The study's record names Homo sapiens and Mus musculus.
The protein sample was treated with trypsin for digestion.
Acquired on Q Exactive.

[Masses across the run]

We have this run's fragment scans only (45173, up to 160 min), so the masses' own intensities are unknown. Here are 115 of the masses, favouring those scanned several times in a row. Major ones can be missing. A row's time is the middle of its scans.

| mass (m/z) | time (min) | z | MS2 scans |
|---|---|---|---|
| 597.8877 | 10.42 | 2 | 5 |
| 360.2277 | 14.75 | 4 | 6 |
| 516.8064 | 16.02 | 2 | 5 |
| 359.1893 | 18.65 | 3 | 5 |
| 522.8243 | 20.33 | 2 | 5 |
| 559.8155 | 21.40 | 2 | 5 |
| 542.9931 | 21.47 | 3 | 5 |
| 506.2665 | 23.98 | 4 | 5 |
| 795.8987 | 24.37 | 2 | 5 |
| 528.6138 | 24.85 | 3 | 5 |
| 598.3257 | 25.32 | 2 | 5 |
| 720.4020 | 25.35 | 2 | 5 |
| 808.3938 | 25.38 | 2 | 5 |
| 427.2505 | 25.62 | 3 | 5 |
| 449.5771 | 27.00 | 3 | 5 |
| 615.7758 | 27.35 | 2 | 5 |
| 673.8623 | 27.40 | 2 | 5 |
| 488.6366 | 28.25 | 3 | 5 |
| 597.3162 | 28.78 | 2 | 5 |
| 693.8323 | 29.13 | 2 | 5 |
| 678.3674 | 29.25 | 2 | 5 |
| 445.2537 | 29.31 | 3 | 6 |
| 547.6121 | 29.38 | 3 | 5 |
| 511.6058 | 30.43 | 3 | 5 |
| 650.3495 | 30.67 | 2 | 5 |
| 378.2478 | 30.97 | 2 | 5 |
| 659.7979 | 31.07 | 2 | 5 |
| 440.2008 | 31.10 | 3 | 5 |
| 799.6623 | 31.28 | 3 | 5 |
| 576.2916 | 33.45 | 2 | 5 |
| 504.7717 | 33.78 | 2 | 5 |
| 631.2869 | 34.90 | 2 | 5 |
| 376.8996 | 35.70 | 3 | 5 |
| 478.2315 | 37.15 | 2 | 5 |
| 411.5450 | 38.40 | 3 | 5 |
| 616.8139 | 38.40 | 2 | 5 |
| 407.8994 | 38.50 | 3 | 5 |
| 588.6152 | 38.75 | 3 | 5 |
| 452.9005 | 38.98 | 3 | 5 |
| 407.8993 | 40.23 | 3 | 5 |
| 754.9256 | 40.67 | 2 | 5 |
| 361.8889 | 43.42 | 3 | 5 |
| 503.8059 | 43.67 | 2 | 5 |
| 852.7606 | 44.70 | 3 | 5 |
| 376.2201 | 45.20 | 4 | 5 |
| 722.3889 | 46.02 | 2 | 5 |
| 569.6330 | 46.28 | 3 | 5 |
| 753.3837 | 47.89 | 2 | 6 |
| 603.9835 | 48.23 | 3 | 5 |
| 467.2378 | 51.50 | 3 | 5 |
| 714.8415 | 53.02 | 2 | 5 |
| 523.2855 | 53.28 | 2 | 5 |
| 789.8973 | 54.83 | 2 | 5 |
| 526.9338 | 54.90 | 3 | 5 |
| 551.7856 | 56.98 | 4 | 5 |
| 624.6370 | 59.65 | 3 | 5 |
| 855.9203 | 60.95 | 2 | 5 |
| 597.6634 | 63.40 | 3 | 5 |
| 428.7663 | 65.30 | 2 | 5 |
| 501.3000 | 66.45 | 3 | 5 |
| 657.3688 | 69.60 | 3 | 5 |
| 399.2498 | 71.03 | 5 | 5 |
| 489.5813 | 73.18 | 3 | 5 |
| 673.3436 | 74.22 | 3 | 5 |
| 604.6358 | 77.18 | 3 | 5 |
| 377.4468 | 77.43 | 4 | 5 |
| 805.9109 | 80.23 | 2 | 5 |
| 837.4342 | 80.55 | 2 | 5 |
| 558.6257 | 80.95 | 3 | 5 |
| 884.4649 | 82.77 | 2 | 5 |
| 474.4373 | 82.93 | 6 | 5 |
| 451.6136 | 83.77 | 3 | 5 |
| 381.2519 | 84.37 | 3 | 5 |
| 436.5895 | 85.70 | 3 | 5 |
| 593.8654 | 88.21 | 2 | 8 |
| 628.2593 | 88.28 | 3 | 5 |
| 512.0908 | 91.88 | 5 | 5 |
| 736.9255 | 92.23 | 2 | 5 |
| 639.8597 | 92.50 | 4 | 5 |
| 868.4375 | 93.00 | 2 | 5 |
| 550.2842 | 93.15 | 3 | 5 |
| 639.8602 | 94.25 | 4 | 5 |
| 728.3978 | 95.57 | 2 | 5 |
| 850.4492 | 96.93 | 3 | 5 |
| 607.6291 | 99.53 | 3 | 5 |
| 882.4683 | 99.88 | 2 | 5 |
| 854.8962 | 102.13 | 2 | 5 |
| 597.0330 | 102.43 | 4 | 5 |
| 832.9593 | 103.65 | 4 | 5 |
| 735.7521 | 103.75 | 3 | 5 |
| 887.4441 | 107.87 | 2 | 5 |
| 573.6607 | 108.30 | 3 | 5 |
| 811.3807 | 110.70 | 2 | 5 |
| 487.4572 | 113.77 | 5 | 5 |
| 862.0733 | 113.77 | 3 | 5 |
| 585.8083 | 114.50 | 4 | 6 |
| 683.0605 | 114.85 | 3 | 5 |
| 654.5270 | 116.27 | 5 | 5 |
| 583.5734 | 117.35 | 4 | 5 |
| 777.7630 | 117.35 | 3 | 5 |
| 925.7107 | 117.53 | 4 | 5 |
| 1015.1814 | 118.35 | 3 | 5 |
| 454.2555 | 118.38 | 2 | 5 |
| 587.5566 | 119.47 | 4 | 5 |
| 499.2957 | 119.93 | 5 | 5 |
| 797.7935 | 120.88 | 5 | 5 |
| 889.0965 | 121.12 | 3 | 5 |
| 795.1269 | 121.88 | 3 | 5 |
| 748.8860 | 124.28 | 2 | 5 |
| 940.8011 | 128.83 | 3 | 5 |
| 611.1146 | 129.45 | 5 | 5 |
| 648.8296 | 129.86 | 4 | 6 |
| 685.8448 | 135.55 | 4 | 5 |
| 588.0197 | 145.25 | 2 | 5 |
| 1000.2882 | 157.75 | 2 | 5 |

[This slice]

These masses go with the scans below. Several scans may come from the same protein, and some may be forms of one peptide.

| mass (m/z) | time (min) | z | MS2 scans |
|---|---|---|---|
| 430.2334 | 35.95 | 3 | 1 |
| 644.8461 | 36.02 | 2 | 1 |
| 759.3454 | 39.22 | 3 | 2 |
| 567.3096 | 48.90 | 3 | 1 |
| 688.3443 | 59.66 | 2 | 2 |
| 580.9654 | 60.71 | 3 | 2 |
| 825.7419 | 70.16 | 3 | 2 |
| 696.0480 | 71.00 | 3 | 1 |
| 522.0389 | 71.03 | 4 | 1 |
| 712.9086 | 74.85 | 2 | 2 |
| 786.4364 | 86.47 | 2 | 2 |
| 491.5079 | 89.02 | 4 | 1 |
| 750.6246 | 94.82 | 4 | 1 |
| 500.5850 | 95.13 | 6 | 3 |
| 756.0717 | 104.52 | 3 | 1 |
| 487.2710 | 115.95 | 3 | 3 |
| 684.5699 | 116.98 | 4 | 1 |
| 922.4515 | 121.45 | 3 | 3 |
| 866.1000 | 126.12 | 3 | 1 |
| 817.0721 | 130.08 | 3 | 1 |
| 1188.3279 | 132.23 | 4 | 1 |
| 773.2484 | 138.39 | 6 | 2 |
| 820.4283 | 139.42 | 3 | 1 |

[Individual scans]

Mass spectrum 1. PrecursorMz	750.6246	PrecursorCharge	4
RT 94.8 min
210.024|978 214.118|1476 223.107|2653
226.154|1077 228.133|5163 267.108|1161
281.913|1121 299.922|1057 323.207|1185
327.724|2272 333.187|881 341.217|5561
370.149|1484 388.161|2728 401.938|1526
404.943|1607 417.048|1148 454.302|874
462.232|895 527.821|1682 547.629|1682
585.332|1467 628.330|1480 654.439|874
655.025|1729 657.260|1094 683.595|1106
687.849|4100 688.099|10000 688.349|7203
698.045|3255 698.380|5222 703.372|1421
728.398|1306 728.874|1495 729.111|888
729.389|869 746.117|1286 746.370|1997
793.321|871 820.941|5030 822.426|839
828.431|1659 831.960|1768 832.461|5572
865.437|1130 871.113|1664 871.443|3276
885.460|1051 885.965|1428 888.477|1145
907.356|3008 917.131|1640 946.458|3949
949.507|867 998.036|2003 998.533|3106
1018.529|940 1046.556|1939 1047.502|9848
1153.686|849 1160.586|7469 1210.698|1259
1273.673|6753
Putative peptide: unknown
Some peaks fit a peptide that may have been co-isolated: NILLTNEQLESAR (2+), giving 228.133 is b2, 333.187 is y3, 341.217 is b3, 454.302 is b4, 462.232 is y4, 703.372 is y6, 946.458 is y8, 1047.502 is y9, 1160.586 is y10, 1273.673 is y11

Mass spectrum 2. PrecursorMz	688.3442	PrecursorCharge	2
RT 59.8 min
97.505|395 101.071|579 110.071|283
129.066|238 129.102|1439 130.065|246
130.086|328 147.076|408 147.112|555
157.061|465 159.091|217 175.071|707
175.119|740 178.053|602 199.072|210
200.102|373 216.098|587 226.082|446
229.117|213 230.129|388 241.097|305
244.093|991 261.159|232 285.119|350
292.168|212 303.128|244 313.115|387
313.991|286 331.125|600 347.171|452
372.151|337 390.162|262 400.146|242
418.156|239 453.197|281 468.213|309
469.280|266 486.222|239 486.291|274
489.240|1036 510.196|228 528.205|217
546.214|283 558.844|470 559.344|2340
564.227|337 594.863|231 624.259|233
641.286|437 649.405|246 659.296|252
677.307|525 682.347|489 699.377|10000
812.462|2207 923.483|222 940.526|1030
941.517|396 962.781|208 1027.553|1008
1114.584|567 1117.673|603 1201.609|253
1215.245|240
Putative peptide: SSSSSQLPLGQER
Posterior probability: 0.99
Annotation:
97.505|395 [?] 101.071|579 [immonium Q] 110.071|283 [?]
129.066|238 [?] 129.102|1439 [?] 130.065|246 [?]
130.086|328 [?] 147.076|408 [a2] 147.112|555 [?]
157.061|465 [b2-18] 159.091|217 [?] 175.071|707 [b2]
175.119|740 [y1] 178.053|602 [?] 199.072|210 [?]
200.102|373 [?] 216.098|587 [internal SQ] 226.082|446 [?]
229.117|213 [?] 230.129|388 [?] 241.097|305 [?]
244.093|991 [b3-18] 261.159|232 [?] 285.119|350 [internal SSQ-18]
292.168|212 [?] 303.128|244 [internal SSQ] 313.115|387 [?]
313.991|286 [?] 331.125|600 [b4-18] 347.171|452 [?]
372.151|337 [?] 390.162|262 [internal SSSQ] 400.146|242 [?]
418.156|239 [b5-18] 453.197|281 [?] 468.213|309 [?]
469.280|266 [?] 486.222|239 [?] 486.291|274 [?]
489.240|1036 [y4] 510.196|228 [?] 528.205|217 [?]
546.214|283 [b6-18] 558.844|470 [?] 559.344|2340 [?]
564.227|337 [b6] 594.863|231 [?] 624.259|233 [?]
641.286|437 [?] 649.405|246 [?] 659.296|252 [b7-18]
677.307|525 [b7] 682.347|489 [y6-17] 699.377|10000 [y6]
812.462|2207 [y7] 923.483|222 [?] 940.526|1030 [y8]
941.517|396 [?] 962.781|208 [?] 1027.553|1008 [y9]
1114.584|567 [y10] 1117.673|603 [?] 1201.609|253 [y11]
1215.245|240 [?]

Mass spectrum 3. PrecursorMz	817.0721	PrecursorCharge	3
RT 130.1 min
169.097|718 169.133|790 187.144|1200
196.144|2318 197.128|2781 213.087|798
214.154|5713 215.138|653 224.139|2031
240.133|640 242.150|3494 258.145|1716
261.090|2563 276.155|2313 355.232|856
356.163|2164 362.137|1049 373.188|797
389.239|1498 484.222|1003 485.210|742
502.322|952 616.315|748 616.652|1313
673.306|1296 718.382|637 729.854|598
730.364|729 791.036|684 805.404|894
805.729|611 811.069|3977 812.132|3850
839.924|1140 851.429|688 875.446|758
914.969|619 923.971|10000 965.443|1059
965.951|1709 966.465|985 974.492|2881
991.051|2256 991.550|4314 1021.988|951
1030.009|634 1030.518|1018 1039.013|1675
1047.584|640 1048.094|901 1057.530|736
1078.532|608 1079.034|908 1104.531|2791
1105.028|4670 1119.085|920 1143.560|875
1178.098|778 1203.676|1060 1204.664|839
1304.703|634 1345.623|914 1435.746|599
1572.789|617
Putative peptide: QLMETPANEMTPTRFAEIIEK
Posterior probability: 0.99
Annotation:
169.097|718 [internal PA] 169.133|790 [?] 187.144|1200 [?]
196.144|2318 [?] 197.128|2781 [?] 213.087|798 [?]
214.154|5713 [a2] 215.138|653 [?] 224.139|2031 [b2-18]
240.133|640 [?] 242.150|3494 [b2] 258.145|1716 [y2-18]
261.090|2563 [internal ME] 276.155|2313 [y2] 355.232|856 [?]
356.163|2164 [b3-17] 362.137|1049 [internal MET] 373.188|797 [b3]
389.239|1498 [y3] 484.222|1003 [b4-18] 485.210|742 [b4-17]
502.322|952 [y4] 616.315|748 [?] 616.652|1313 [?]
673.306|1296 [?] 718.382|637 [y12^2] 729.854|598 [?]
730.364|729 [?] 791.036|684 [?] 805.404|894 [?]
805.729|611 [?] 811.069|3977 [precursor-18^3] 812.132|3850 [?]
839.924|1140 [y14^2] 851.429|688 [?] 875.446|758 [y15^2]
914.969|619 [y16-18^2] 923.971|10000 [y16^2] 965.443|1059 [b17-18^2]
965.951|1709 [b17-18^2 13C] 966.465|985 [?] 974.492|2881 [y17^2]
991.051|2256 [?] 991.550|4314 [?] 1021.988|951 [b18-18^2]
1030.009|634 [y18-18^2] 1030.518|1018 [y18-18^2 13C] 1039.013|1675 [y18^2]
1047.584|640 [?] 1048.094|901 [?] 1057.530|736 [?]
1078.532|608 [b19-18^2] 1079.034|908 [b19-18^2 13C] 1104.531|2791 [y19^2]
1105.028|4670 [y19^2 13C] 1119.085|920 [?] 1143.560|875 [?]
1178.098|778 [?] 1203.676|1060 [y10] 1204.664|839 [?]
1304.703|634 [y11] 1345.623|914 [?] 1435.746|599 [y12]
1572.789|617 [?]

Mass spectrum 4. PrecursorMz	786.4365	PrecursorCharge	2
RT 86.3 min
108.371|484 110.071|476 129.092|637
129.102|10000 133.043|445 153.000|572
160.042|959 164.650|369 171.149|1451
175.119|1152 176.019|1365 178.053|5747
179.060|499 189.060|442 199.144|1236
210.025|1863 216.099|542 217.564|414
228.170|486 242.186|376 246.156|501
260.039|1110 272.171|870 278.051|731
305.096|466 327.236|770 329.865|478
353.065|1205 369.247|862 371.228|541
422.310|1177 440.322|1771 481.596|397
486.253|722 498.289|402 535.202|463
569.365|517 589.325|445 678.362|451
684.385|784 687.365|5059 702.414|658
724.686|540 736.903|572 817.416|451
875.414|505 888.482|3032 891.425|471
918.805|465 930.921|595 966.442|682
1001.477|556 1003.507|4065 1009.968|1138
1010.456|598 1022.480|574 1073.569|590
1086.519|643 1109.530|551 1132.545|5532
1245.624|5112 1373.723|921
Putative peptide: VVKLEN(deam)GEIETIAR
Posterior probability: 0.99
Annotation:
108.371|484 [?] 110.071|476 [?] 129.092|637 [?]
129.102|10000 [?] 133.043|445 [?] 153.000|572 [?]
160.042|959 [?] 164.650|369 [?] 171.149|1451 [a2]
175.119|1152 [y1] 176.019|1365 [?] 178.053|5747 [?]
179.060|499 [?] 189.060|442 [?] 199.144|1236 [b2]
210.025|1863 [?] 216.099|542 [?] 217.564|414 [?]
228.170|486 [internal VK] 242.186|376 [internal KL] 246.156|501 [y2]
260.039|1110 [?] 272.171|870 [?] 278.051|731 [?]
305.096|466 [?] 327.236|770 [b3] 329.865|478 [?]
353.065|1205 [?] 369.247|862 [?] 371.228|541 [internal KLE]
422.310|1177 [b4-18] 440.322|1771 [b4] 481.596|397 [?]
486.253|722 [internal KLEN(deam)] 498.289|402 [?] 535.202|463 [?]
569.365|517 [b5] 589.325|445 [y5] 678.362|451 [y12-18^2]
684.385|784 [b6] 687.365|5059 [y12^2] 702.414|658 [y6]
724.686|540 [?] 736.903|572 [y13^2] 817.416|451 [?]
875.414|505 [?] 888.482|3032 [y8] 891.425|471 [?]
918.805|465 [?] 930.921|595 [?] 966.442|682 [?]
1001.477|556 [?] 1003.507|4065 [y9] 1009.968|1138 [?]
1010.456|598 [?] 1022.480|574 [?] 1073.569|590 [?]
1086.519|643 [?] 1109.530|551 [?] 1132.545|5532 [y10]
1245.624|5112 [y11] 1373.723|921 [y12]

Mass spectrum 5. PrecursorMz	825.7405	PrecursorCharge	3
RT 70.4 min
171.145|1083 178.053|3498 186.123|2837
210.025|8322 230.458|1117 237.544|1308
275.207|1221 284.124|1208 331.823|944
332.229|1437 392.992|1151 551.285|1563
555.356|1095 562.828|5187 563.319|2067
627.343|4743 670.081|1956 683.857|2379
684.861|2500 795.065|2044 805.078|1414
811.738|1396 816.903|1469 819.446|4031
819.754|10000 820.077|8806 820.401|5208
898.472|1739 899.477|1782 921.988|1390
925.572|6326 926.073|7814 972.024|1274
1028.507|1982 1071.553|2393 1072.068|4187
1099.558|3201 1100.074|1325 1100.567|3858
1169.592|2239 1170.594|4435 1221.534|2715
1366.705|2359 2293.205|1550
Putative peptide: FGSGPC(cam)KTRDDEPVC(cam)GRPLGIR as its M+1 isotope
Posterior probability: 0.60
Close rivals: anything else, probability 0.40
Annotation:
171.145|1083 [?] 178.053|3498 [?] 186.123|2837 [?]
210.025|8322 [?] 230.458|1117 [?] 237.544|1308 [?]
275.207|1221 [?] 284.124|1208 [?] 331.823|944 [?]
332.229|1437 [?] 392.992|1151 [?] 551.285|1563 [?]
555.356|1095 [y5] 562.828|5187 [y10^2] 563.319|2067 [?]
627.343|4743 [y11^2] 670.081|1956 [?] 683.857|2379 [?]
684.861|2500 [y12^2] 795.065|2044 [?] 805.078|1414 [?]
811.738|1396 [?] 816.903|1469 [?] 819.446|4031 [?]
819.754|10000 [?] 820.077|8806 [?] 820.401|5208 [?]
898.472|1739 [?] 899.477|1782 [?] 921.988|1390 [?]
925.572|6326 [?] 926.073|7814 [?] 972.024|1274 [?]
1028.507|1982 [?] 1071.553|2393 [?] 1072.068|4187 [?]
1099.558|3201 [?] 1100.074|1325 [?] 1100.567|3858 [?]
1169.592|2239 [?] 1170.594|4435 [?] 1221.534|2715 [b11]
1366.705|2359 [?] 2293.205|1550 [?]

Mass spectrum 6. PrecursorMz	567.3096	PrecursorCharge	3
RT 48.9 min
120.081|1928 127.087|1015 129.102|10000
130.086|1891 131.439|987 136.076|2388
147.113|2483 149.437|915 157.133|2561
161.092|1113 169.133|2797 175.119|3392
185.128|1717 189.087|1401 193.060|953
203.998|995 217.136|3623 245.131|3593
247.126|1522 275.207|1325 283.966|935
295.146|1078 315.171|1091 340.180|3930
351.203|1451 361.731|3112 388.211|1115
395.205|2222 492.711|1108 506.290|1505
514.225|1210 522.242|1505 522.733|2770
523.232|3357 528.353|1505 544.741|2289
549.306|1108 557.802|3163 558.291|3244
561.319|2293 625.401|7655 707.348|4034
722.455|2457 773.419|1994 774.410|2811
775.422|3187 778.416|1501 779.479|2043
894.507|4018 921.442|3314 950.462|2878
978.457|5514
Putative peptide: STSRQFVDGPPGPVKK
Posterior probability: 0.99
Annotation:
120.081|1928 [immonium F] 127.087|1015 [?] 129.102|10000 [y1-18]
130.086|1891 [y1-17] 131.439|987 [?] 136.076|2388 [?]
147.113|2483 [y1] 149.437|915 [?] 157.133|2561 [?]
161.092|1113 [a2] 169.133|2797 [?] 175.119|3392 [?]
185.128|1717 [?] 189.087|1401 [b2] 193.060|953 [?]
203.998|995 [?] 217.136|3623 [?] 245.131|3593 [?]
247.126|1522 [?] 275.207|1325 [y2] 283.966|935 [?]
295.146|1078 [?] 315.171|1091 [?] 340.180|3930 [?]
351.203|1451 [internal PGPV] 361.731|3112 [y7^2] 388.211|1115 [?]
395.205|2222 [?] 492.711|1108 [?] 506.290|1505 [?]
514.225|1210 [?] 522.242|1505 [?] 522.733|2770 [?]
523.232|3357 [?] 528.353|1505 [y5] 544.741|2289 [?]
549.306|1108 [?] 557.802|3163 [?] 558.291|3244 [?]
561.319|2293 [?] 625.401|7655 [y6] 707.348|4034 [b6]
722.455|2457 [y7] 773.419|1994 [?] 774.410|2811 [?]
775.422|3187 [?] 778.416|1501 [?] 779.479|2043 [y8]
894.507|4018 [y9] 921.442|3314 [b8] 950.462|2878 [a9]
978.457|5514 [b9]

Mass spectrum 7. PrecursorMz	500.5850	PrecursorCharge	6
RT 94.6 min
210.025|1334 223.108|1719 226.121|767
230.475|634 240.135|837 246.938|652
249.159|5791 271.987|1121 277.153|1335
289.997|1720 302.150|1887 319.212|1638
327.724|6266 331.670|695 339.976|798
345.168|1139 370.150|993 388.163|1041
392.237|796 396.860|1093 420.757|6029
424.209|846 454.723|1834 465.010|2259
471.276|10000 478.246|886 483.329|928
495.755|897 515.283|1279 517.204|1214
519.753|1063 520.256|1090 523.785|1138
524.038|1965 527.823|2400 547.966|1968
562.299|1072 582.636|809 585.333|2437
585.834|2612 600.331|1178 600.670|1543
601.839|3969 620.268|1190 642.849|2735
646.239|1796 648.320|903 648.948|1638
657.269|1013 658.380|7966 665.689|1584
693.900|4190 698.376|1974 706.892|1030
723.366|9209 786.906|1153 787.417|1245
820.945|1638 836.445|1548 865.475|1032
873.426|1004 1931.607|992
Putative peptide: SYHEEFNPPKEPMKDDITGEPLIRR
Posterior probability: 0.99
Annotation:
210.025|1334 [?] 223.108|1719 [a2] 226.121|767 [?]
230.475|634 [?] 240.135|837 [?] 246.938|652 [?]
249.159|5791 [?] 271.987|1121 [?] 277.153|1335 [?]
289.997|1720 [?] 302.150|1887 [?] 319.212|1638 [y5-17^2]
327.724|6266 [y5^2] 331.670|695 [?] 339.976|798 [?]
345.168|1139 [?] 370.150|993 [b3-18] 388.163|1041 [b3]
392.237|796 [?] 396.860|1093 [?] 420.757|6029 [y7^2]
424.209|846 [?] 454.723|1834 [?] 465.010|2259 [?]
471.276|10000 [y8^2] 478.246|886 [?] 483.329|928 [?]
495.755|897 [?] 515.283|1279 [y13^3] 517.204|1214 [b4]
519.753|1063 [?] 520.256|1090 [?] 523.785|1138 [?]
524.038|1965 [?] 527.823|2400 [y9^2] 547.966|1968 [?]
562.299|1072 [?] 582.636|809 [?] 585.333|2437 [y10^2]
585.834|2612 [y10^2 13C] 600.331|1178 [?] 600.670|1543 [?]
601.839|3969 [?] 620.268|1190 [?] 642.849|2735 [y11^2]
646.239|1796 [b5] 648.320|903 [?] 648.948|1638 [b16^3]
657.269|1013 [?] 658.380|7966 [?] 665.689|1584 [y17^3]
693.900|4190 [?] 698.376|1974 [y12-17^2] 706.892|1030 [y12^2]
723.366|9209 [?] 786.906|1153 [?] 787.417|1245 [?]
820.945|1638 [y14^2] 836.445|1548 [?] 865.475|1032 [?]
873.426|1004 [?] 1931.607|992 [?]

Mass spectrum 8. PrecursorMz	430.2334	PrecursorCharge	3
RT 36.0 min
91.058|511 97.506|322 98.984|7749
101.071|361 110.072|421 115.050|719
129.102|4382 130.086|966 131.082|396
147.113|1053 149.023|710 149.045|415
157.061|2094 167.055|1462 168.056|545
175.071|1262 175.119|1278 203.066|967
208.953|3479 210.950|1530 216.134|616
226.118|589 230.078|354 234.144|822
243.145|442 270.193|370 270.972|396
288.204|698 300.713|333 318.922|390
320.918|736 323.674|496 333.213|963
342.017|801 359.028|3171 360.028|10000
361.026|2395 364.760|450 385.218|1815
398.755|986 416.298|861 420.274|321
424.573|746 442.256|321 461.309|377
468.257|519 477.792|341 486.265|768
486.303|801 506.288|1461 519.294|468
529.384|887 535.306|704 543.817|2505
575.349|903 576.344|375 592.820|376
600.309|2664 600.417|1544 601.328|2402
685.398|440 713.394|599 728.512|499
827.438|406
Putative peptide: SDDNEKALKIR
Posterior probability: 0.99
Annotation:
91.058|511 [?] 97.506|322 [?] 98.984|7749 [?]
101.071|361 [?] 110.072|421 [?] 115.050|719 [?]
129.102|4382 [?] 130.086|966 [?] 131.082|396 [?]
147.113|1053 [?] 149.023|710 [?] 149.045|415 [?]
157.061|2094 [?] 167.055|1462 [?] 168.056|545 [?]
175.071|1262 [a2] 175.119|1278 [y1] 203.066|967 [b2]
208.953|3479 [?] 210.950|1530 [?] 216.134|616 [?]
226.118|589 [?] 230.078|354 [?] 234.144|822 [?]
243.145|442 [?] 270.193|370 [?] 270.972|396 [?]
288.204|698 [y2] 300.713|333 [y5^2] 318.922|390 [?]
320.918|736 [?] 323.674|496 [?] 333.213|963 [?]
342.017|801 [?] 359.028|3171 [?] 360.028|10000 [?]
361.026|2395 [?] 364.760|450 [y6^2] 385.218|1815 [?]
398.755|986 [?] 416.298|861 [y3] 420.274|321 [y7-18^2]
424.573|746 [?] 442.256|321 [?] 461.309|377 [?]
468.257|519 [?] 477.792|341 [y8-17^2] 486.265|768 [?]
486.303|801 [y8^2] 506.288|1461 [?] 519.294|468 [?]
529.384|887 [y4] 535.306|704 [y9-17^2] 543.817|2505 [y9^2]
575.349|903 [?] 576.344|375 [?] 592.820|376 [y10-17^2]
600.309|2664 [?] 600.417|1544 [y5] 601.328|2402 [y10^2]
685.398|440 [?] 713.394|599 [?] 728.512|499 [y6]
827.438|406 [?]
Likely also present: RIDTNLNKVSK (3+), giving 147.113 is y1, 234.144 is y2, 270.193 is b2, 333.213 is y3, 385.218 is b3, 461.309 is y4, 486.265 is b4, 575.349 is y5, 600.309 is b5, 713.394 is b6, 827.438 is b7

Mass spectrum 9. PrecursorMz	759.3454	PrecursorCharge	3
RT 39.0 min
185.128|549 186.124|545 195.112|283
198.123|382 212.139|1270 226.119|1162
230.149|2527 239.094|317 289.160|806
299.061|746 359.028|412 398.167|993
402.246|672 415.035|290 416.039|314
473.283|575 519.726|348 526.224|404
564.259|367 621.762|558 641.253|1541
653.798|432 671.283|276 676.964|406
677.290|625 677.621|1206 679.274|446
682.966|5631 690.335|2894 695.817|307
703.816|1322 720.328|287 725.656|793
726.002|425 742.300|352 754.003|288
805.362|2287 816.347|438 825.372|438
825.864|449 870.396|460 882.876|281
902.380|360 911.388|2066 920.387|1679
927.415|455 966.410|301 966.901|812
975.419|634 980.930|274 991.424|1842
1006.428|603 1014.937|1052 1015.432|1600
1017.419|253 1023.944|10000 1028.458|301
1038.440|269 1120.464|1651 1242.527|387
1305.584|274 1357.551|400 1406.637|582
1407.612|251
Putative peptide: TKPQGDQDTGKEADDGC(cam)ALGGR
Posterior probability: 0.99
Annotation:
185.128|549 [internal AL] 186.124|545 [internal GK] 195.112|283 [?]
198.123|382 [internal PQ-28] 212.139|1270 [b2-18] 226.119|1162 [internal PQ]
230.149|2527 [b2] 239.094|317 [?] 289.160|806 [y3]
299.061|746 [?] 359.028|412 [?] 398.167|993 [internal PQGD]
402.246|672 [y4] 415.035|290 [?] 416.039|314 [?]
473.283|575 [y5] 519.726|348 [?] 526.224|404 [internal PQGDQ]
564.259|367 [?] 621.762|558 [?] 641.253|1541 [internal PQGDQD]
653.798|432 [?] 671.283|276 [?] 676.964|406 [?]
677.290|625 [?] 677.621|1206 [?] 679.274|446 [?]
682.966|5631 [y20^3] 690.335|2894 [y7] 695.817|307 [?]
703.816|1322 [y14^2] 720.328|287 [?] 725.656|793 [?]
726.002|425 [?] 742.300|352 [?] 754.003|288 [?]
805.362|2287 [y8] 816.347|438 [y16-18^2] 825.372|438 [y16^2]
825.864|449 [?] 870.396|460 [b8] 882.876|281 [y17^2]
902.380|360 [b17^2] 911.388|2066 [y18^2] 920.387|1679 [y9]
927.415|455 [?] 966.410|301 [y19-18^2] 966.901|812 [y19-17^2]
975.419|634 [y19^2] 980.930|274 [?] 991.424|1842 [y10]
1006.428|603 [?] 1014.937|1052 [y20-18^2] 1015.432|1600 [y20-17^2]
1017.419|253 [?] 1023.944|10000 [y20^2] 1028.458|301 [b10]
1038.440|269 [?] 1120.464|1651 [y11] 1242.527|387 [?]
1305.584|274 [y13] 1357.551|400 [?] 1406.637|582 [y14]
1407.612|251 [?]

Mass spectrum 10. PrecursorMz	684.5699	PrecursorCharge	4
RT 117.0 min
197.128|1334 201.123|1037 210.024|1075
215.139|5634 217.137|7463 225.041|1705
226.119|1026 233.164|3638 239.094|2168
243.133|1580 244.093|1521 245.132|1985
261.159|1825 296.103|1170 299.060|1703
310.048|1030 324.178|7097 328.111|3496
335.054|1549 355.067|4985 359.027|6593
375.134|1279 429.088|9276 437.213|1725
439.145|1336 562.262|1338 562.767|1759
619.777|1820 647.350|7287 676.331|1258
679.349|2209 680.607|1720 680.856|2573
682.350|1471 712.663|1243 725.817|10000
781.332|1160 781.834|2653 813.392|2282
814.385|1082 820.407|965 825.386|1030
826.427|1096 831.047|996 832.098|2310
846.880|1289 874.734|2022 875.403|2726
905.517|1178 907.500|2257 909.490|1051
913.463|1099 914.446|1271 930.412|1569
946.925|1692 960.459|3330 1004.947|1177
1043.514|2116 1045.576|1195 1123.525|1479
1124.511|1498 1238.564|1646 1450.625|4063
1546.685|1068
Putative peptide: IMENLKNAEIEPDDYFMSRYEK
Posterior probability: 0.99
Annotation:
197.128|1334 [?] 201.123|1037 [?] 210.024|1075 [?]
215.139|5634 [?] 217.137|7463 [a2] 225.041|1705 [?]
226.119|1026 [?] 233.164|3638 [?] 239.094|2168 [?]
243.133|1580 [?] 244.093|1521 [?] 245.132|1985 [b2]
261.159|1825 [?] 296.103|1170 [?] 299.060|1703 [?]
310.048|1030 [?] 324.178|7097 [?] 328.111|3496 [internal PDD]
335.054|1549 [?] 355.067|4985 [?] 359.027|6593 [?]
375.134|1279 [internal MEN] 429.088|9276 [?] 437.213|1725 [?]
439.145|1336 [?] 562.262|1338 [y8^2] 562.767|1759 [y8^2 13C]
619.777|1820 [y9^2] 647.350|7287 [?] 676.331|1258 [?]
679.349|2209 [?] 680.607|1720 [?] 680.856|2573 [?]
682.350|1471 [y5] 712.663|1243 [?] 725.817|10000 [y11^2]
781.332|1160 [y12-18^2] 781.834|2653 [y12-17^2] 813.392|2282 [y6]
814.385|1082 [?] 820.407|965 [?] 825.386|1030 [?]
826.427|1096 [?] 831.047|996 [y20^3] 832.098|2310 [?]
846.880|1289 [y13^2] 874.734|2022 [y21^3] 875.403|2726 [?]
905.517|1178 [?] 907.500|2257 [?] 909.490|1051 [?]
913.463|1099 [?] 914.446|1271 [?] 930.412|1569 [?]
946.925|1692 [y15^2] 960.459|3330 [y7] 1004.947|1177 [?]
1043.514|2116 [b9] 1045.576|1195 [?] 1123.525|1479 [y8]
1124.511|1498 [?] 1238.564|1646 [y9] 1450.625|4063 [y11]
1546.685|1068 [?]

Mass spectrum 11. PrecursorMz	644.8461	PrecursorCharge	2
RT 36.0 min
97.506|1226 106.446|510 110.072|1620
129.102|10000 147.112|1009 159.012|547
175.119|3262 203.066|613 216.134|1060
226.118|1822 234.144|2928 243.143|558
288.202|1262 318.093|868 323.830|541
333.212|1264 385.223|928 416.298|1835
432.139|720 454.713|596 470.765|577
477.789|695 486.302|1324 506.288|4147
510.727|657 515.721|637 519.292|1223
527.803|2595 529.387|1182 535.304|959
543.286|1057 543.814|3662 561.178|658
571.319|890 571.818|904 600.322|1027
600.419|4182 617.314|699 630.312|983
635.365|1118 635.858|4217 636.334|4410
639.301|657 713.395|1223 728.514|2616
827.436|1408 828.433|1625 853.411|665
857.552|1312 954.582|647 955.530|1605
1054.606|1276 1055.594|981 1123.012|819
The same neutral mass as scan 8, in a different charge state and at about the same time. Recurring here: that scan's y1, y2, y3, y4, y5, y6, y8^2 and y9^2.
Putative peptide: SDDNEKALKIR
Posterior probability: 0.99
Annotation:
97.506|1226 [?] 106.446|510 [?] 110.072|1620 [?]
129.102|10000 [?] 147.112|1009 [?] 159.012|547 [?]
175.119|3262 [y1] 203.066|613 [b2] 216.134|1060 [?]
226.118|1822 [?] 234.144|2928 [?] 243.143|558 [?]
288.202|1262 [y2] 318.093|868 [b3] 323.830|541 [?]
333.212|1264 [?] 385.223|928 [?] 416.298|1835 [y3]
432.139|720 [b4] 454.713|596 [?] 470.765|577 [?]
477.789|695 [y8-17^2] 486.302|1324 [y8^2] 506.288|4147 [?]
510.727|657 [?] 515.721|637 [?] 519.292|1223 [?]
527.803|2595 [?] 529.387|1182 [y4] 535.304|959 [y9-17^2]
543.286|1057 [?] 543.814|3662 [y9^2] 561.178|658 [b5]
571.319|890 [?] 571.818|904 [?] 600.322|1027 [?]
600.419|4182 [y5] 617.314|699 [?] 630.312|983 [?]
635.365|1118 [?] 635.858|4217 [?] 636.334|4410 [precursor-17^2]
639.301|657 [?] 713.395|1223 [?] 728.514|2616 [y6]
827.436|1408 [?] 828.433|1625 [?] 853.411|665 [?]
857.552|1312 [y7] 954.582|647 [?] 955.530|1605 [?]
1054.606|1276 [?] 1055.594|981 [?] 1123.012|819 [?]
Likely also present: RIDTNLNKVSK (2+), giving 147.112 is y1, 234.144 is y2, 333.212 is y3, 713.395 is b6, 827.436 is b7, 955.530 is b8, 1054.606 is b9

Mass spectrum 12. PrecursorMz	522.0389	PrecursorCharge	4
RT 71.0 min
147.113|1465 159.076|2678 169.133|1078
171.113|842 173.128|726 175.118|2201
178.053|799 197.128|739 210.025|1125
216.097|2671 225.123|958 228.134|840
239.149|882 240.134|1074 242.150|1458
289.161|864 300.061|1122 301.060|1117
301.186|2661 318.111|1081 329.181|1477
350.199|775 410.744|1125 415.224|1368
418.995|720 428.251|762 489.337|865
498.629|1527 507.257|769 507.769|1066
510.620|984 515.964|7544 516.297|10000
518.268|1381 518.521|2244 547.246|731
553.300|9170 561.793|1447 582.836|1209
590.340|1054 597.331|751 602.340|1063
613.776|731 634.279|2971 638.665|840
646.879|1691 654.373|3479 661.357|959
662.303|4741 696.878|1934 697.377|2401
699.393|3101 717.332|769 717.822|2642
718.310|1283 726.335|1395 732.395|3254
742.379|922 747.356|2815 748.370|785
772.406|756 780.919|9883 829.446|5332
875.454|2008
Putative peptide: TGGIVPPAAQQLHRENIQR
Posterior probability: 0.99
Annotation:
147.113|1465 [?] 159.076|2678 [b2] 169.133|1078 [?]
171.113|842 [?] 173.128|726 [?] 175.118|2201 [y1]
178.053|799 [?] 197.128|739 [?] 210.025|1125 [?]
216.097|2671 [b3] 225.123|958 [?] 228.134|840 [internal GGI]
239.149|882 [?] 240.134|1074 [internal PAA] 242.150|1458 [?]
289.161|864 [?] 300.061|1122 [?] 301.060|1117 [?]
301.186|2661 [a4] 318.111|1081 [?] 329.181|1477 [b4]
350.199|775 [?] 410.744|1125 [?] 415.224|1368 [?]
418.995|720 [?] 428.251|762 [b5] 489.337|865 [?]
498.629|1527 [?] 507.257|769 [?] 507.769|1066 [?]
510.620|984 [?] 515.964|7544 [?] 516.297|10000 [?]
518.268|1381 [?] 518.521|2244 [?] 547.246|731 [?]
553.300|9170 [y14^3] 561.793|1447 [?] 582.836|1209 [?]
590.340|1054 [?] 597.331|751 [y9^2] 602.340|1063 [?]
613.776|731 [?] 634.279|2971 [?] 638.665|840 [?]
646.879|1691 [?] 654.373|3479 [?] 661.357|959 [y10^2]
662.303|4741 [?] 696.878|1934 [y11^2] 697.377|2401 [y11^2 13C]
699.393|3101 [?] 717.332|769 [?] 717.822|2642 [?]
718.310|1283 [?] 726.335|1395 [?] 732.395|3254 [y12^2]
742.379|922 [?] 747.356|2815 [?] 748.370|785 [?]
772.406|756 [y13-17^2] 780.919|9883 [y13^2] 829.446|5332 [y14^2]
875.454|2008 [b10-17]

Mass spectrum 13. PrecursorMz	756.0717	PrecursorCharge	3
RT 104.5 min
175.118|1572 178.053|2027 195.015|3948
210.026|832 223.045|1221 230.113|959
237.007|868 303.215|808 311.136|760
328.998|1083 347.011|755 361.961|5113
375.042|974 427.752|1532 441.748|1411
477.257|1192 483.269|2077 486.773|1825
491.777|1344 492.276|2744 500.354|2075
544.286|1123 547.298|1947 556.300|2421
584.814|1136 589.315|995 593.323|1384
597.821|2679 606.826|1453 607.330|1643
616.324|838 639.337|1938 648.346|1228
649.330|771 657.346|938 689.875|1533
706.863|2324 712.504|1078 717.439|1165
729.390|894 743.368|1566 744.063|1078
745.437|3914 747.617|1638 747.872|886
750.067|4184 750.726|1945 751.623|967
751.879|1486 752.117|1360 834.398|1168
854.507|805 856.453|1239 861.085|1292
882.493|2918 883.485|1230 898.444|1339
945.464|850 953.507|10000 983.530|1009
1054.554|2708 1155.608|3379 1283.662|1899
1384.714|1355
Putative peptide: IRLQAYHTQTTPLIEYYR
Posterior probability: 0.99
Annotation:
175.118|1572 [y1] 178.053|2027 [?] 195.015|3948 [?]
210.026|832 [?] 223.045|1221 [?] 230.113|959 [internal TQ]
237.007|868 [?] 303.215|808 [?] 311.136|760 [?]
328.998|1083 [?] 347.011|755 [?] 361.961|5113 [?]
375.042|974 [?] 427.752|1532 [?] 441.748|1411 [b7^2]
477.257|1192 [y7^2] 483.269|2077 [b8-18^2] 486.773|1825 [?]
491.777|1344 [?] 492.276|2744 [b8^2] 500.354|2075 [?]
544.286|1123 [?] 547.298|1947 [b9-18^2] 556.300|2421 [b9^2]
584.814|1136 [?] 589.315|995 [?] 593.323|1384 [?]
597.821|2679 [b10-18^2] 606.826|1453 [b10^2] 607.330|1643 [b10^2 13C]
616.324|838 [?] 639.337|1938 [?] 648.346|1228 [b11-18^2]
649.330|771 [?] 657.346|938 [b11^2] 689.875|1533 [?]
706.863|2324 [?] 712.504|1078 [?] 717.439|1165 [a6]
729.390|894 [?] 743.368|1566 [y5] 744.063|1078 [?]
745.437|3914 [b6] 747.617|1638 [?] 747.872|886 [?]
750.067|4184 [precursor-18^3] 750.726|1945 [?] 751.623|967 [?]
751.879|1486 [?] 752.117|1360 [?] 834.398|1168 [y13-17^2]
854.507|805 [?] 856.453|1239 [y6] 861.085|1292 [?]
882.493|2918 [b7] 883.485|1230 [b15^2] 898.444|1339 [?]
945.464|850 [?] 953.507|10000 [y7] 983.530|1009 [b8]
1054.554|2708 [y8] 1155.608|3379 [y9] 1283.662|1899 [y10]
1384.714|1355 [y11]

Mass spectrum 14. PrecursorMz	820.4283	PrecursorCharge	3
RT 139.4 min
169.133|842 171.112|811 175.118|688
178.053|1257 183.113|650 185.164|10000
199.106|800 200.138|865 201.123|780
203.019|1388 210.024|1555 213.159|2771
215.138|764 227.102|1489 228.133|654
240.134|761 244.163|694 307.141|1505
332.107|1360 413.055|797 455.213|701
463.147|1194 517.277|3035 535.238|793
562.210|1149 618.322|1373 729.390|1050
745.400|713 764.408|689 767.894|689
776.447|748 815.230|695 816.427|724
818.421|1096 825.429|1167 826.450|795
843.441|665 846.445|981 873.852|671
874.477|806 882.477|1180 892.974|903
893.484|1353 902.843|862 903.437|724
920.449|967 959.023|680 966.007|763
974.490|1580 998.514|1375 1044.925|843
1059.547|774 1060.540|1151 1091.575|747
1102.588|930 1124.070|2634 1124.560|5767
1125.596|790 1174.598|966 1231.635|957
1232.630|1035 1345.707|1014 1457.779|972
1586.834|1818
Putative peptide: LVSDEMVVELIEKNLETPLC(cam)K
Posterior probability: 0.90
Annotation:
169.133|842 [?] 171.112|811 [?] 175.118|688 [?]
178.053|1257 [?] 183.113|650 [?] 185.164|10000 [a2]
199.106|800 [?] 200.138|865 [?] 201.123|780 [?]
203.019|1388 [?] 210.024|1555 [?] 213.159|2771 [b2]
215.138|764 [?] 227.102|1489 [?] 228.133|654 [?]
240.134|761 [?] 244.163|694 [?] 307.141|1505 [y2]
332.107|1360 [internal SDE] 413.055|797 [?] 455.213|701 [?]
463.147|1194 [internal SDEM] 517.277|3035 [y4] 535.238|793 [?]
562.210|1149 [?] 618.322|1373 [y5] 729.390|1050 [y12^2]
745.400|713 [?] 764.408|689 [?] 767.894|689 [?]
776.447|748 [?] 815.230|695 [?] 816.427|724 [?]
818.421|1096 [?] 825.429|1167 [?] 826.450|795 [?]
843.441|665 [?] 846.445|981 [?] 873.852|671 [?]
874.477|806 [?] 882.477|1180 [?] 892.974|903 [?]
893.484|1353 [?] 902.843|862 [?] 903.437|724 [?]
920.449|967 [?] 959.023|680 [?] 966.007|763 [?]
974.490|1580 [y8] 998.514|1375 [?] 1044.925|843 [?]
1059.547|774 [?] 1060.540|1151 [?] 1091.575|747 [?]
1102.588|930 [y9] 1124.070|2634 [y19^2] 1124.560|5767 [?]
1125.596|790 [?] 1174.598|966 [?] 1231.635|957 [y10]
1232.630|1035 [y10 13C] 1345.707|1014 [?] 1457.779|972 [y12]
1586.834|1818 [y13]

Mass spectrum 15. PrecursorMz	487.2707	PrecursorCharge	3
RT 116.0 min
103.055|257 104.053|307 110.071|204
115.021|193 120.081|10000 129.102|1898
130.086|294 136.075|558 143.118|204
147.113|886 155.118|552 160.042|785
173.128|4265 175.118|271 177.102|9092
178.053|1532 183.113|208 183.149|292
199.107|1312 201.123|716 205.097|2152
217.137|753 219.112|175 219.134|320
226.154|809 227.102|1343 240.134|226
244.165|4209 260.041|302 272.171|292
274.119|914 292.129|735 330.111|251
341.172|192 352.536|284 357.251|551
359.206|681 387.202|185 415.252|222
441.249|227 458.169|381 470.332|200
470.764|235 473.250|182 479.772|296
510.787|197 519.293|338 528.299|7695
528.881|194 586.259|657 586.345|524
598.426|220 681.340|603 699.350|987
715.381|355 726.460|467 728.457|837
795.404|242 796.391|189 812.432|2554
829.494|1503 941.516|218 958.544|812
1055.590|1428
Putative peptide: GFSIPECQKLLPK
Posterior probability: 0.99
Annotation:
103.055|257 [?] 104.053|307 [?] 110.071|204 [?]
115.021|193 [?] 120.081|10000 [immonium F] 129.102|1898 [y1-18]
130.086|294 [y1-17] 136.075|558 [?] 143.118|204 [?]
147.113|886 [y1] 155.118|552 [?] 160.042|785 [?]
173.128|4265 [internal SI-28] 175.118|271 [?] 177.102|9092 [a2]
178.053|1532 [?] 183.113|208 [internal SI-18] 183.149|292 [?]
199.107|1312 [internal PE-28] 201.123|716 [internal SI] 205.097|2152 [b2]
217.137|753 [?] 219.112|175 [?] 219.134|320 [?]
226.154|809 [y2-18] 227.102|1343 [internal PE] 240.134|226 [?]
244.165|4209 [y2] 260.041|302 [?] 272.171|292 [?]
274.119|914 [b3-18] 292.129|735 [b3] 330.111|251 [internal PEC]
341.172|192 [?] 352.536|284 [?] 357.251|551 [y3]
359.206|681 [?] 387.202|185 [b4-18] 415.252|222 [y7^2]
441.249|227 [?] 458.169|381 [internal PECQ] 470.332|200 [y4]
470.764|235 [y8-18^2] 473.250|182 [internal CQKL] 479.772|296 [y8^2]
510.787|197 [?] 519.293|338 [y9-18^2] 528.299|7695 [y9^2]
528.881|194 [?] 586.259|657 [?] 586.345|524 [?]
598.426|220 [y5] 681.340|603 [?] 699.350|987 [internal PECQKL]
715.381|355 [?] 726.460|467 [?] 728.457|837 [?]
795.404|242 [?] 796.391|189 [?] 812.432|2554 [?]
829.494|1503 [y7] 941.516|218 [y8-17] 958.544|812 [y8]
1055.590|1428 [y9]

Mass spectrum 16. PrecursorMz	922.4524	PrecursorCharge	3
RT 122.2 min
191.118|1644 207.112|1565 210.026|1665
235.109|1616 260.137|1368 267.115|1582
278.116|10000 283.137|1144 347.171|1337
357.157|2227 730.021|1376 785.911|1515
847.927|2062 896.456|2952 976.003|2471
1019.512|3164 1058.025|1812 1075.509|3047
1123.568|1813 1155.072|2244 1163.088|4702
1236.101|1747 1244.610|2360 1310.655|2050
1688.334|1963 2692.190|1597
Putative peptide: unknown

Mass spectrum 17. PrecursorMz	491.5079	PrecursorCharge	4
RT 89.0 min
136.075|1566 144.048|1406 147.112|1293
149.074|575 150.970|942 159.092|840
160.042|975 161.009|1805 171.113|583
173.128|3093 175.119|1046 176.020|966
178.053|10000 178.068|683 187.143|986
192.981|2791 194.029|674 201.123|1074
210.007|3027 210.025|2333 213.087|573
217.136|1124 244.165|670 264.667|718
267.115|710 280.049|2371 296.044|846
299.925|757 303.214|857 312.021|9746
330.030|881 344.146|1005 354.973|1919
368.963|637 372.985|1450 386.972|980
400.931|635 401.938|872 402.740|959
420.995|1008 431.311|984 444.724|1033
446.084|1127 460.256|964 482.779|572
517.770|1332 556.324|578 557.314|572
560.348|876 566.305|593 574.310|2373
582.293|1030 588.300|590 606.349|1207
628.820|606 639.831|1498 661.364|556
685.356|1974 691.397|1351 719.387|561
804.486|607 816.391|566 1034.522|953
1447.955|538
Putative peptide: TVRQAEMLDDLMEKRK
Posterior probability: 0.99
Annotation:
136.075|1566 [?] 144.048|1406 [?] 147.112|1293 [y1]
149.074|575 [?] 150.970|942 [?] 159.092|840 [?]
160.042|975 [?] 161.009|1805 [?] 171.113|583 [?]
173.128|3093 [a2] 175.119|1046 [?] 176.020|966 [?]
178.053|10000 [?] 178.068|683 [?] 187.143|986 [?]
192.981|2791 [?] 194.029|674 [?] 201.123|1074 [b2]
210.007|3027 [?] 210.025|2333 [?] 213.087|573 [?]
217.136|1124 [?] 244.165|670 [?] 264.667|718 [?]
267.115|710 [?] 280.049|2371 [?] 296.044|846 [?]
299.925|757 [?] 303.214|857 [y2] 312.021|9746 [?]
330.030|881 [?] 344.146|1005 [internal LDD] 354.973|1919 [?]
368.963|637 [?] 372.985|1450 [?] 386.972|980 [?]
400.931|635 [?] 401.938|872 [?] 402.740|959 [y6^2]
420.995|1008 [?] 431.311|984 [y3] 444.724|1033 [?]
446.084|1127 [?] 460.256|964 [y7^2] 482.779|572 [?]
517.770|1332 [y8^2] 556.324|578 [b5] 557.314|572 [?]
560.348|876 [y4] 566.305|593 [?] 574.310|2373 [y9^2]
582.293|1030 [?] 588.300|590 [y14^3] 606.349|1207 [?]
628.820|606 [?] 639.831|1498 [y10^2] 661.364|556 [?]
685.356|1974 [b6] 691.397|1351 [y5] 719.387|561 [?]
804.486|607 [y6] 816.391|566 [b7] 1034.522|953 [y8]
1447.955|538 [?]

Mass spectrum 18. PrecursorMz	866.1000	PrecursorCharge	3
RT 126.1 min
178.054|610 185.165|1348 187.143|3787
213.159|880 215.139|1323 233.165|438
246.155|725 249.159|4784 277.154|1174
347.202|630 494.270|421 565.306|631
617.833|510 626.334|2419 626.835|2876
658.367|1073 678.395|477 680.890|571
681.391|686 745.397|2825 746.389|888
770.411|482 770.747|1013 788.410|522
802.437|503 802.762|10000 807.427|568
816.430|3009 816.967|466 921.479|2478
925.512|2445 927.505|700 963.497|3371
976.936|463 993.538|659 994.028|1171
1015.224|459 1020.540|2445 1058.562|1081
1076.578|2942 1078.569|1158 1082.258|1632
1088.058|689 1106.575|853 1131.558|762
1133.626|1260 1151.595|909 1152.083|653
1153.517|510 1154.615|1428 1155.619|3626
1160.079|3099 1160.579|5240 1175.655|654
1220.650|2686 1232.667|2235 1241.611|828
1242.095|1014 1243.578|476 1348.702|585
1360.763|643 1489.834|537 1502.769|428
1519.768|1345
Putative peptide: LYGSGDQEAWQKGVLFASGQNLAR as its M+1 isotope
Posterior probability: 0.75
Close rivals: LYGSGDQEAWQ(deam)KGVLFASGQNLAR, probability 0.05; anything else, probability 0.20
The extra dalton could be deamidation or an isotope peak.
Annotation, assuming the first:
178.054|610 [?] 185.165|1348 [?] 187.143|3787 [?]
213.159|880 [?] 215.139|1323 [?] 233.165|438 [?]
246.155|725 [y2] 249.159|4784 [a2] 277.154|1174 [b2]
347.202|630 [?] 494.270|421 [?] 565.306|631 [?]
617.833|510 [?] 626.334|2419 [?] 626.835|2876 [?]
658.367|1073 [y6] 678.395|477 [?] 680.890|571 [y13^2]
681.391|686 [y13^2 13C] 745.397|2825 [y7] 746.389|888 [?]
770.411|482 [?] 770.747|1013 [?] 788.410|522 [?]
802.437|503 [?] 802.762|10000 [?] 807.427|568 [?]
816.430|3009 [y8] 816.967|466 [?] 921.479|2478 [?]
925.512|2445 [?] 927.505|700 [?] 963.497|3371 [y9]
976.936|463 [?] 993.538|659 [?] 994.028|1171 [?]
1015.224|459 [?] 1020.540|2445 [?] 1058.562|1081 [y10-18]
1076.578|2942 [y10] 1078.569|1158 [?] 1082.258|1632 [?]
1088.058|689 [y20^2] 1106.575|853 [?] 1131.558|762 [y21^2]
1133.626|1260 [?] 1151.595|909 [?] 1152.083|653 [?]
1153.517|510 [?] 1154.615|1428 [?] 1155.619|3626 [?]
1160.079|3099 [y22^2] 1160.579|5240 [y22^2 13C] 1175.655|654 [y11]
1220.650|2686 [?] 1232.667|2235 [y12] 1241.611|828 [y23^2]
1242.095|1014 [?] 1243.578|476 [?] 1348.702|585 [?]
1360.763|643 [y13] 1489.834|537 [?] 1502.769|428 [?]
1519.768|1345 [?]

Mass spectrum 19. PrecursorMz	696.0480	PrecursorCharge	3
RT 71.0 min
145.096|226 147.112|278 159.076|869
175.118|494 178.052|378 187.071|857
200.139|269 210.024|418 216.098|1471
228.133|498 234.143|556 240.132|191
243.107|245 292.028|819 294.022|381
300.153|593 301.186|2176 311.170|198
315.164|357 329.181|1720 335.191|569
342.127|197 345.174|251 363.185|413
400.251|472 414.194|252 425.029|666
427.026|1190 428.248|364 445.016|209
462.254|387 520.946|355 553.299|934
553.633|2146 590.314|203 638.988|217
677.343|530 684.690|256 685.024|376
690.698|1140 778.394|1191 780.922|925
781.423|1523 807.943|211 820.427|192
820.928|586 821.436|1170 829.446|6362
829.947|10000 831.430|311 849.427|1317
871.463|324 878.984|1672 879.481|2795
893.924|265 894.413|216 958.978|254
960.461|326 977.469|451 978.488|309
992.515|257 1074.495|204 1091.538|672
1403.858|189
Putative peptide: TGGIVPPAAQQLHRENIQR as its M+1 isotope
Posterior probability: 0.90
Annotation:
145.096|226 [?] 147.112|278 [?] 159.076|869 [b2]
175.118|494 [y1] 178.052|378 [?] 187.071|857 [?]
200.139|269 [?] 210.024|418 [?] 216.098|1471 [b3]
228.133|498 [internal GGI] 234.143|556 [?] 240.132|191 [internal PAA]
243.107|245 [?] 292.028|819 [?] 294.022|381 [?]
300.153|593 [?] 301.186|2176 [a4] 311.170|198 [b4-18]
315.164|357 [?] 329.181|1720 [b4] 335.191|569 [?]
342.127|197 [?] 345.174|251 [?] 363.185|413 [?]
400.251|472 [?] 414.194|252 [?] 425.029|666 [?]
427.026|1190 [?] 428.248|364 [b5] 445.016|209 [?]
462.254|387 [?] 520.946|355 [?] 553.299|934 [?]
553.633|2146 [?] 590.314|203 [?] 638.988|217 [?]
677.343|530 [?] 684.690|256 [?] 685.024|376 [?]
690.698|1140 [?] 778.394|1191 [?] 780.922|925 [y13^2]
781.423|1523 [y13^2 13C] 807.943|211 [?] 820.427|192 [?]
820.928|586 [y14-17^2] 821.436|1170 [y14-17^2 13C] 829.446|6362 [y14^2]
829.947|10000 [y14^2 13C] 831.430|311 [?] 849.427|1317 [?]
871.463|324 [?] 878.984|1672 [y15^2] 879.481|2795 [y15^2 13C]
893.924|265 [?] 894.413|216 [?] 958.978|254 [?]
960.461|326 [?] 977.469|451 [?] 978.488|309 [?]
992.515|257 [?] 1074.495|204 [?] 1091.538|672 [?]
1403.858|189 [?]

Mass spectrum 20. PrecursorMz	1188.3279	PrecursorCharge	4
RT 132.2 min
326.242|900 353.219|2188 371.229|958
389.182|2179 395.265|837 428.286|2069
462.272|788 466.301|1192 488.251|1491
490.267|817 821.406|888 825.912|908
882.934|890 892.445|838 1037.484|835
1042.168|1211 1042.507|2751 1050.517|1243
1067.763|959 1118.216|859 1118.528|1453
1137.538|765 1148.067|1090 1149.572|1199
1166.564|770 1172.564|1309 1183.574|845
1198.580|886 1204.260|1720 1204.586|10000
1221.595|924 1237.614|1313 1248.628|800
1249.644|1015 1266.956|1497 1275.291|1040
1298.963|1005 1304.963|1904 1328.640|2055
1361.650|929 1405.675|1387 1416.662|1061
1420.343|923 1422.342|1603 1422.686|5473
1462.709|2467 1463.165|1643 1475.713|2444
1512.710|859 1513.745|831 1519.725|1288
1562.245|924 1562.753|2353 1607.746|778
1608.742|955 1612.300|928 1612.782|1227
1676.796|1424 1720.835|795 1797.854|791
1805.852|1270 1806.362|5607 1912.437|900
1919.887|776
Putative peptide: no reliable match

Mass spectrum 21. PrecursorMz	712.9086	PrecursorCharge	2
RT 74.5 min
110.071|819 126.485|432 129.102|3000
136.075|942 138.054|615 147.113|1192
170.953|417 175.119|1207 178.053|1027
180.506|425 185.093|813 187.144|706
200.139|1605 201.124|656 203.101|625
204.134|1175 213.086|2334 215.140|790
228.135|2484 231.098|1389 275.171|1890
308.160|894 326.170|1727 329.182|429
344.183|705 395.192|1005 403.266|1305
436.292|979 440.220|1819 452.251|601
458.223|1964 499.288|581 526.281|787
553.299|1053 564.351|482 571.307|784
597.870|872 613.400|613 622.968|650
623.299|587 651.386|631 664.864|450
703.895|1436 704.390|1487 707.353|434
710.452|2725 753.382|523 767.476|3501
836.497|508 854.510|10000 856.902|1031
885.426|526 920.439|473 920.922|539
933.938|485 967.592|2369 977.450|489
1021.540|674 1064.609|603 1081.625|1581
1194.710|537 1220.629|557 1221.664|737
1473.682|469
Putative peptide: ETLNISGPPLKAGK
Posterior probability: 0.99
Annotation:
110.071|819 [?] 126.485|432 [?] 129.102|3000 [y1-18]
136.075|942 [?] 138.054|615 [?] 147.113|1192 [y1]
170.953|417 [?] 175.119|1207 [?] 178.053|1027 [?]
180.506|425 [?] 185.093|813 [?] 187.144|706 [internal TL-28]
200.139|1605 [internal KA] 201.124|656 [internal IS] 203.101|625 [a2]
204.134|1175 [y2] 213.086|2334 [b2-18] 215.140|790 [internal TL]
228.135|2484 [internal LN] 231.098|1389 [b2] 275.171|1890 [y3]
308.160|894 [?] 326.170|1727 [b3-18] 329.182|429 [internal TLN]
344.183|705 [b3] 395.192|1005 [?] 403.266|1305 [y4]
436.292|979 [internal PPLK] 440.220|1819 [?] 452.251|601 [?]
458.223|1964 [b4] 499.288|581 [?] 526.281|787 [?]
553.299|1053 [b5-18] 564.351|482 [internal PPLKAG] 571.307|784 [b5]
597.870|872 [y12^2] 613.400|613 [y6] 622.968|650 [?]
623.299|587 [?] 651.386|631 [?] 664.864|450 [?]
703.895|1436 [precursor-18^2] 704.390|1487 [precursor-17^2] 707.353|434 [?]
710.452|2725 [y7] 753.382|523 [?] 767.476|3501 [y8]
836.497|508 [y9-18] 854.510|10000 [y9] 856.902|1031 [?]
885.426|526 [?] 920.439|473 [?] 920.922|539 [?]
933.938|485 [?] 967.592|2369 [y10] 977.450|489 [?]
1021.540|674 [?] 1064.609|603 [y11-17] 1081.625|1581 [y11]
1194.710|537 [y12] 1220.629|557 [?] 1221.664|737 [?]
1473.682|469 [?]

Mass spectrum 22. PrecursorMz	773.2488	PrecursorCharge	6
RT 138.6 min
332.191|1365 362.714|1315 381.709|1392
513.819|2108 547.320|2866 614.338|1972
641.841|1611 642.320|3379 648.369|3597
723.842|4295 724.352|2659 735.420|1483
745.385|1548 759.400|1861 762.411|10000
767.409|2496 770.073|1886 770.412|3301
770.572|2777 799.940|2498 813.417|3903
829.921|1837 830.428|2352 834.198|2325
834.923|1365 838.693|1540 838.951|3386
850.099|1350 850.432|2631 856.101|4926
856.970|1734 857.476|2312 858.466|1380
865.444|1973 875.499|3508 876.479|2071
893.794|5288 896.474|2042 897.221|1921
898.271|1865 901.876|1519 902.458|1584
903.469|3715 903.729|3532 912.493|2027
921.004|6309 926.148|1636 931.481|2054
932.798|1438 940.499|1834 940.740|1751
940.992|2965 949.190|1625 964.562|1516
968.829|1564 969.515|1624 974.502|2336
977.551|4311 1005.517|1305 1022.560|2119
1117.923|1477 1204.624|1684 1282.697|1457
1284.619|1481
Putative peptide: not identified

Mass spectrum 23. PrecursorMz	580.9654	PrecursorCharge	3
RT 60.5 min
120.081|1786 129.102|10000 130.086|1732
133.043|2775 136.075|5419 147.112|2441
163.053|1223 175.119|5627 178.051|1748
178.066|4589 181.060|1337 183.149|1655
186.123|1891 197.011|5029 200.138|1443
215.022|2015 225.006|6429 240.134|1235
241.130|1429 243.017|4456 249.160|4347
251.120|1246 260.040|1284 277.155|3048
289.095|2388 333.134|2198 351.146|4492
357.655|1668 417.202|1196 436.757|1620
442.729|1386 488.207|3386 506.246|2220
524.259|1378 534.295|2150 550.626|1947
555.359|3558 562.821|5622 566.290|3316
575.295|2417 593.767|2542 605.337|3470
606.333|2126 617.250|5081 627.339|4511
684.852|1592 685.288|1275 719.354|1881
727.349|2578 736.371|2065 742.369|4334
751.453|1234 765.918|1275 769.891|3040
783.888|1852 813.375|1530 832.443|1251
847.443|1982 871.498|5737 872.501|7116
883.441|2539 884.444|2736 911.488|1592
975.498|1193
Putative peptide: TRDDEPVC(cam)GRPLGIR
Posterior probability: 0.99
Annotation:
120.081|1786 [?] 129.102|10000 [?] 130.086|1732 [?]
133.043|2775 [immonium C(cam)] 136.075|5419 [?] 147.112|2441 [?]
163.053|1223 [?] 175.119|5627 [y1] 178.051|1748 [?]
178.066|4589 [?] 181.060|1337 [?] 183.149|1655 [?]
186.123|1891 [?] 197.011|5029 [?] 200.138|1443 [?]
215.022|2015 [?] 225.006|6429 [?] 240.134|1235 [?]
241.130|1429 [b2-17] 243.017|4456 [?] 249.160|4347 [?]
251.120|1246 [?] 260.040|1284 [?] 277.155|3048 [?]
289.095|2388 [?] 333.134|2198 [?] 351.146|4492 [?]
357.655|1668 [b6^2] 417.202|1196 [?] 436.757|1620 [?]
442.729|1386 [?] 488.207|3386 [b4] 506.246|2220 [?]
524.259|1378 [?] 534.295|2150 [?] 550.626|1947 [?]
555.359|3558 [y5] 562.821|5622 [y10^2] 566.290|3316 [?]
575.295|2417 [precursor-17^3] 593.767|2542 [b10^2] 605.337|3470 [?]
606.333|2126 [?] 617.250|5081 [b5] 627.339|4511 [y11^2]
684.852|1592 [y12^2] 685.288|1275 [?] 719.354|1881 [?]
727.349|2578 [b13^2] 736.371|2065 [?] 742.369|4334 [y13^2]
751.453|1234 [y7-17] 765.918|1275 [?] 769.891|3040 [?]
783.888|1852 [b14^2] 813.375|1530 [b7] 832.443|1251 [?]
847.443|1982 [?] 871.498|5737 [?] 872.501|7116 [?]
883.441|2539 [?] 884.444|2736 [?] 911.488|1592 [y8-17]
975.498|1193 [?]

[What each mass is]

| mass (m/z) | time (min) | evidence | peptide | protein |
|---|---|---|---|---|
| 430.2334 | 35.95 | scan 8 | SDDNEKALKIR | AK2 |
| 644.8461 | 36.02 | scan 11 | SDDNEKALKIR | AK2 |
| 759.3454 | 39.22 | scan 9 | TKPQGDQDTGKEADDGC(cam)ALGGR | PTCD1 |
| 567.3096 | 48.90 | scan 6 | STSRQFVDGPPGPVKK | RACGAP1 |
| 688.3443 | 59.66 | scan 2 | SSSSSQLPLGQER | PTCD1 |
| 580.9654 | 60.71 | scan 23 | TRDDEPVC(cam)GRPLGIR | APMAP |
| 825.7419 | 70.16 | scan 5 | FGSGPC(cam)KTRDDEPVC(cam)GRPLGIR as its M+1 isotope (uncertain) | APMAP, if the peptide is right |
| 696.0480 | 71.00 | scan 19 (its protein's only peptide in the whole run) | TGGIVPPAAQQLHRENIQR as its M+1 isotope | OSGEPL1 (rests on one peptide) |
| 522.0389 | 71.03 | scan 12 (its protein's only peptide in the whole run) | TGGIVPPAAQQLHRENIQR | OSGEPL1 (rests on one peptide) |
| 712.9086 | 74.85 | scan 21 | ETLNISGPPLKAGK | LAP3 |
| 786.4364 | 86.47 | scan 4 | VVKLEN(deam)GEIETIAR | APMAP |
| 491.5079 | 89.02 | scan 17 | TVRQAEMLDDLMEKRK | AK2 |
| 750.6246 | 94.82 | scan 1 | unassigned | - |
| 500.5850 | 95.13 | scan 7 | SYHEEFNPPKEPMKDDITGEPLIRR | AK2 |
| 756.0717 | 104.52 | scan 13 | IRLQAYHTQTTPLIEYYR | AK2 |
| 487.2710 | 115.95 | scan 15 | GFSIPECQKLLPK | CS |
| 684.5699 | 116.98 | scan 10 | IMENLKNAEIEPDDYFMSRYEK | EXOG |
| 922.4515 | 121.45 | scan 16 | unassigned | - |
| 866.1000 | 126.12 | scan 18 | LYGSGDQEAWQKGVLFASGQNLAR as its M+1 isotope (uncertain) | LAP3, if the peptide is right |
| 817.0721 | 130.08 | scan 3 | QLMETPANEMTPTRFAEIIEK | LAP3 |
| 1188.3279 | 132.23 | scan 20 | unassigned | - |
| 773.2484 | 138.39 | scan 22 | unassigned | - |
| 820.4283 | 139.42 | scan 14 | LVSDEMVVELIEKNLETPLC(cam)K | AK2 |

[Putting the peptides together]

- Scans 2 and 9: 2 peptides of Pentatricopeptide repeat-containing protein 1, mitochondrial (PTCD1, O75127). These scans cover residues 47-59 and 679-700 of its 700 residues.
- Scans 3 and 21: 2 peptides of Cytosol aminopeptidase (LAP3, P28838). These scans cover residues 69-82 and 201-221 of its 519 residues. Scan 18 may belong here too.
- Scans 4 and 23: 2 peptides of Adipocyte plasma membrane-associated protein (APMAP, Q9HDC9). These scans cover residues 121-134 and 142-156 of its 416 residues. Scan 5 may belong here too.
- Scans 7, 8, 11, 13, 14 and 17: 5 peptides of Adenylate kinase 2, mitochondrial (AK2, P54819). These scans cover residues 73-93, 104-119 and 151-202 of its 239 residues.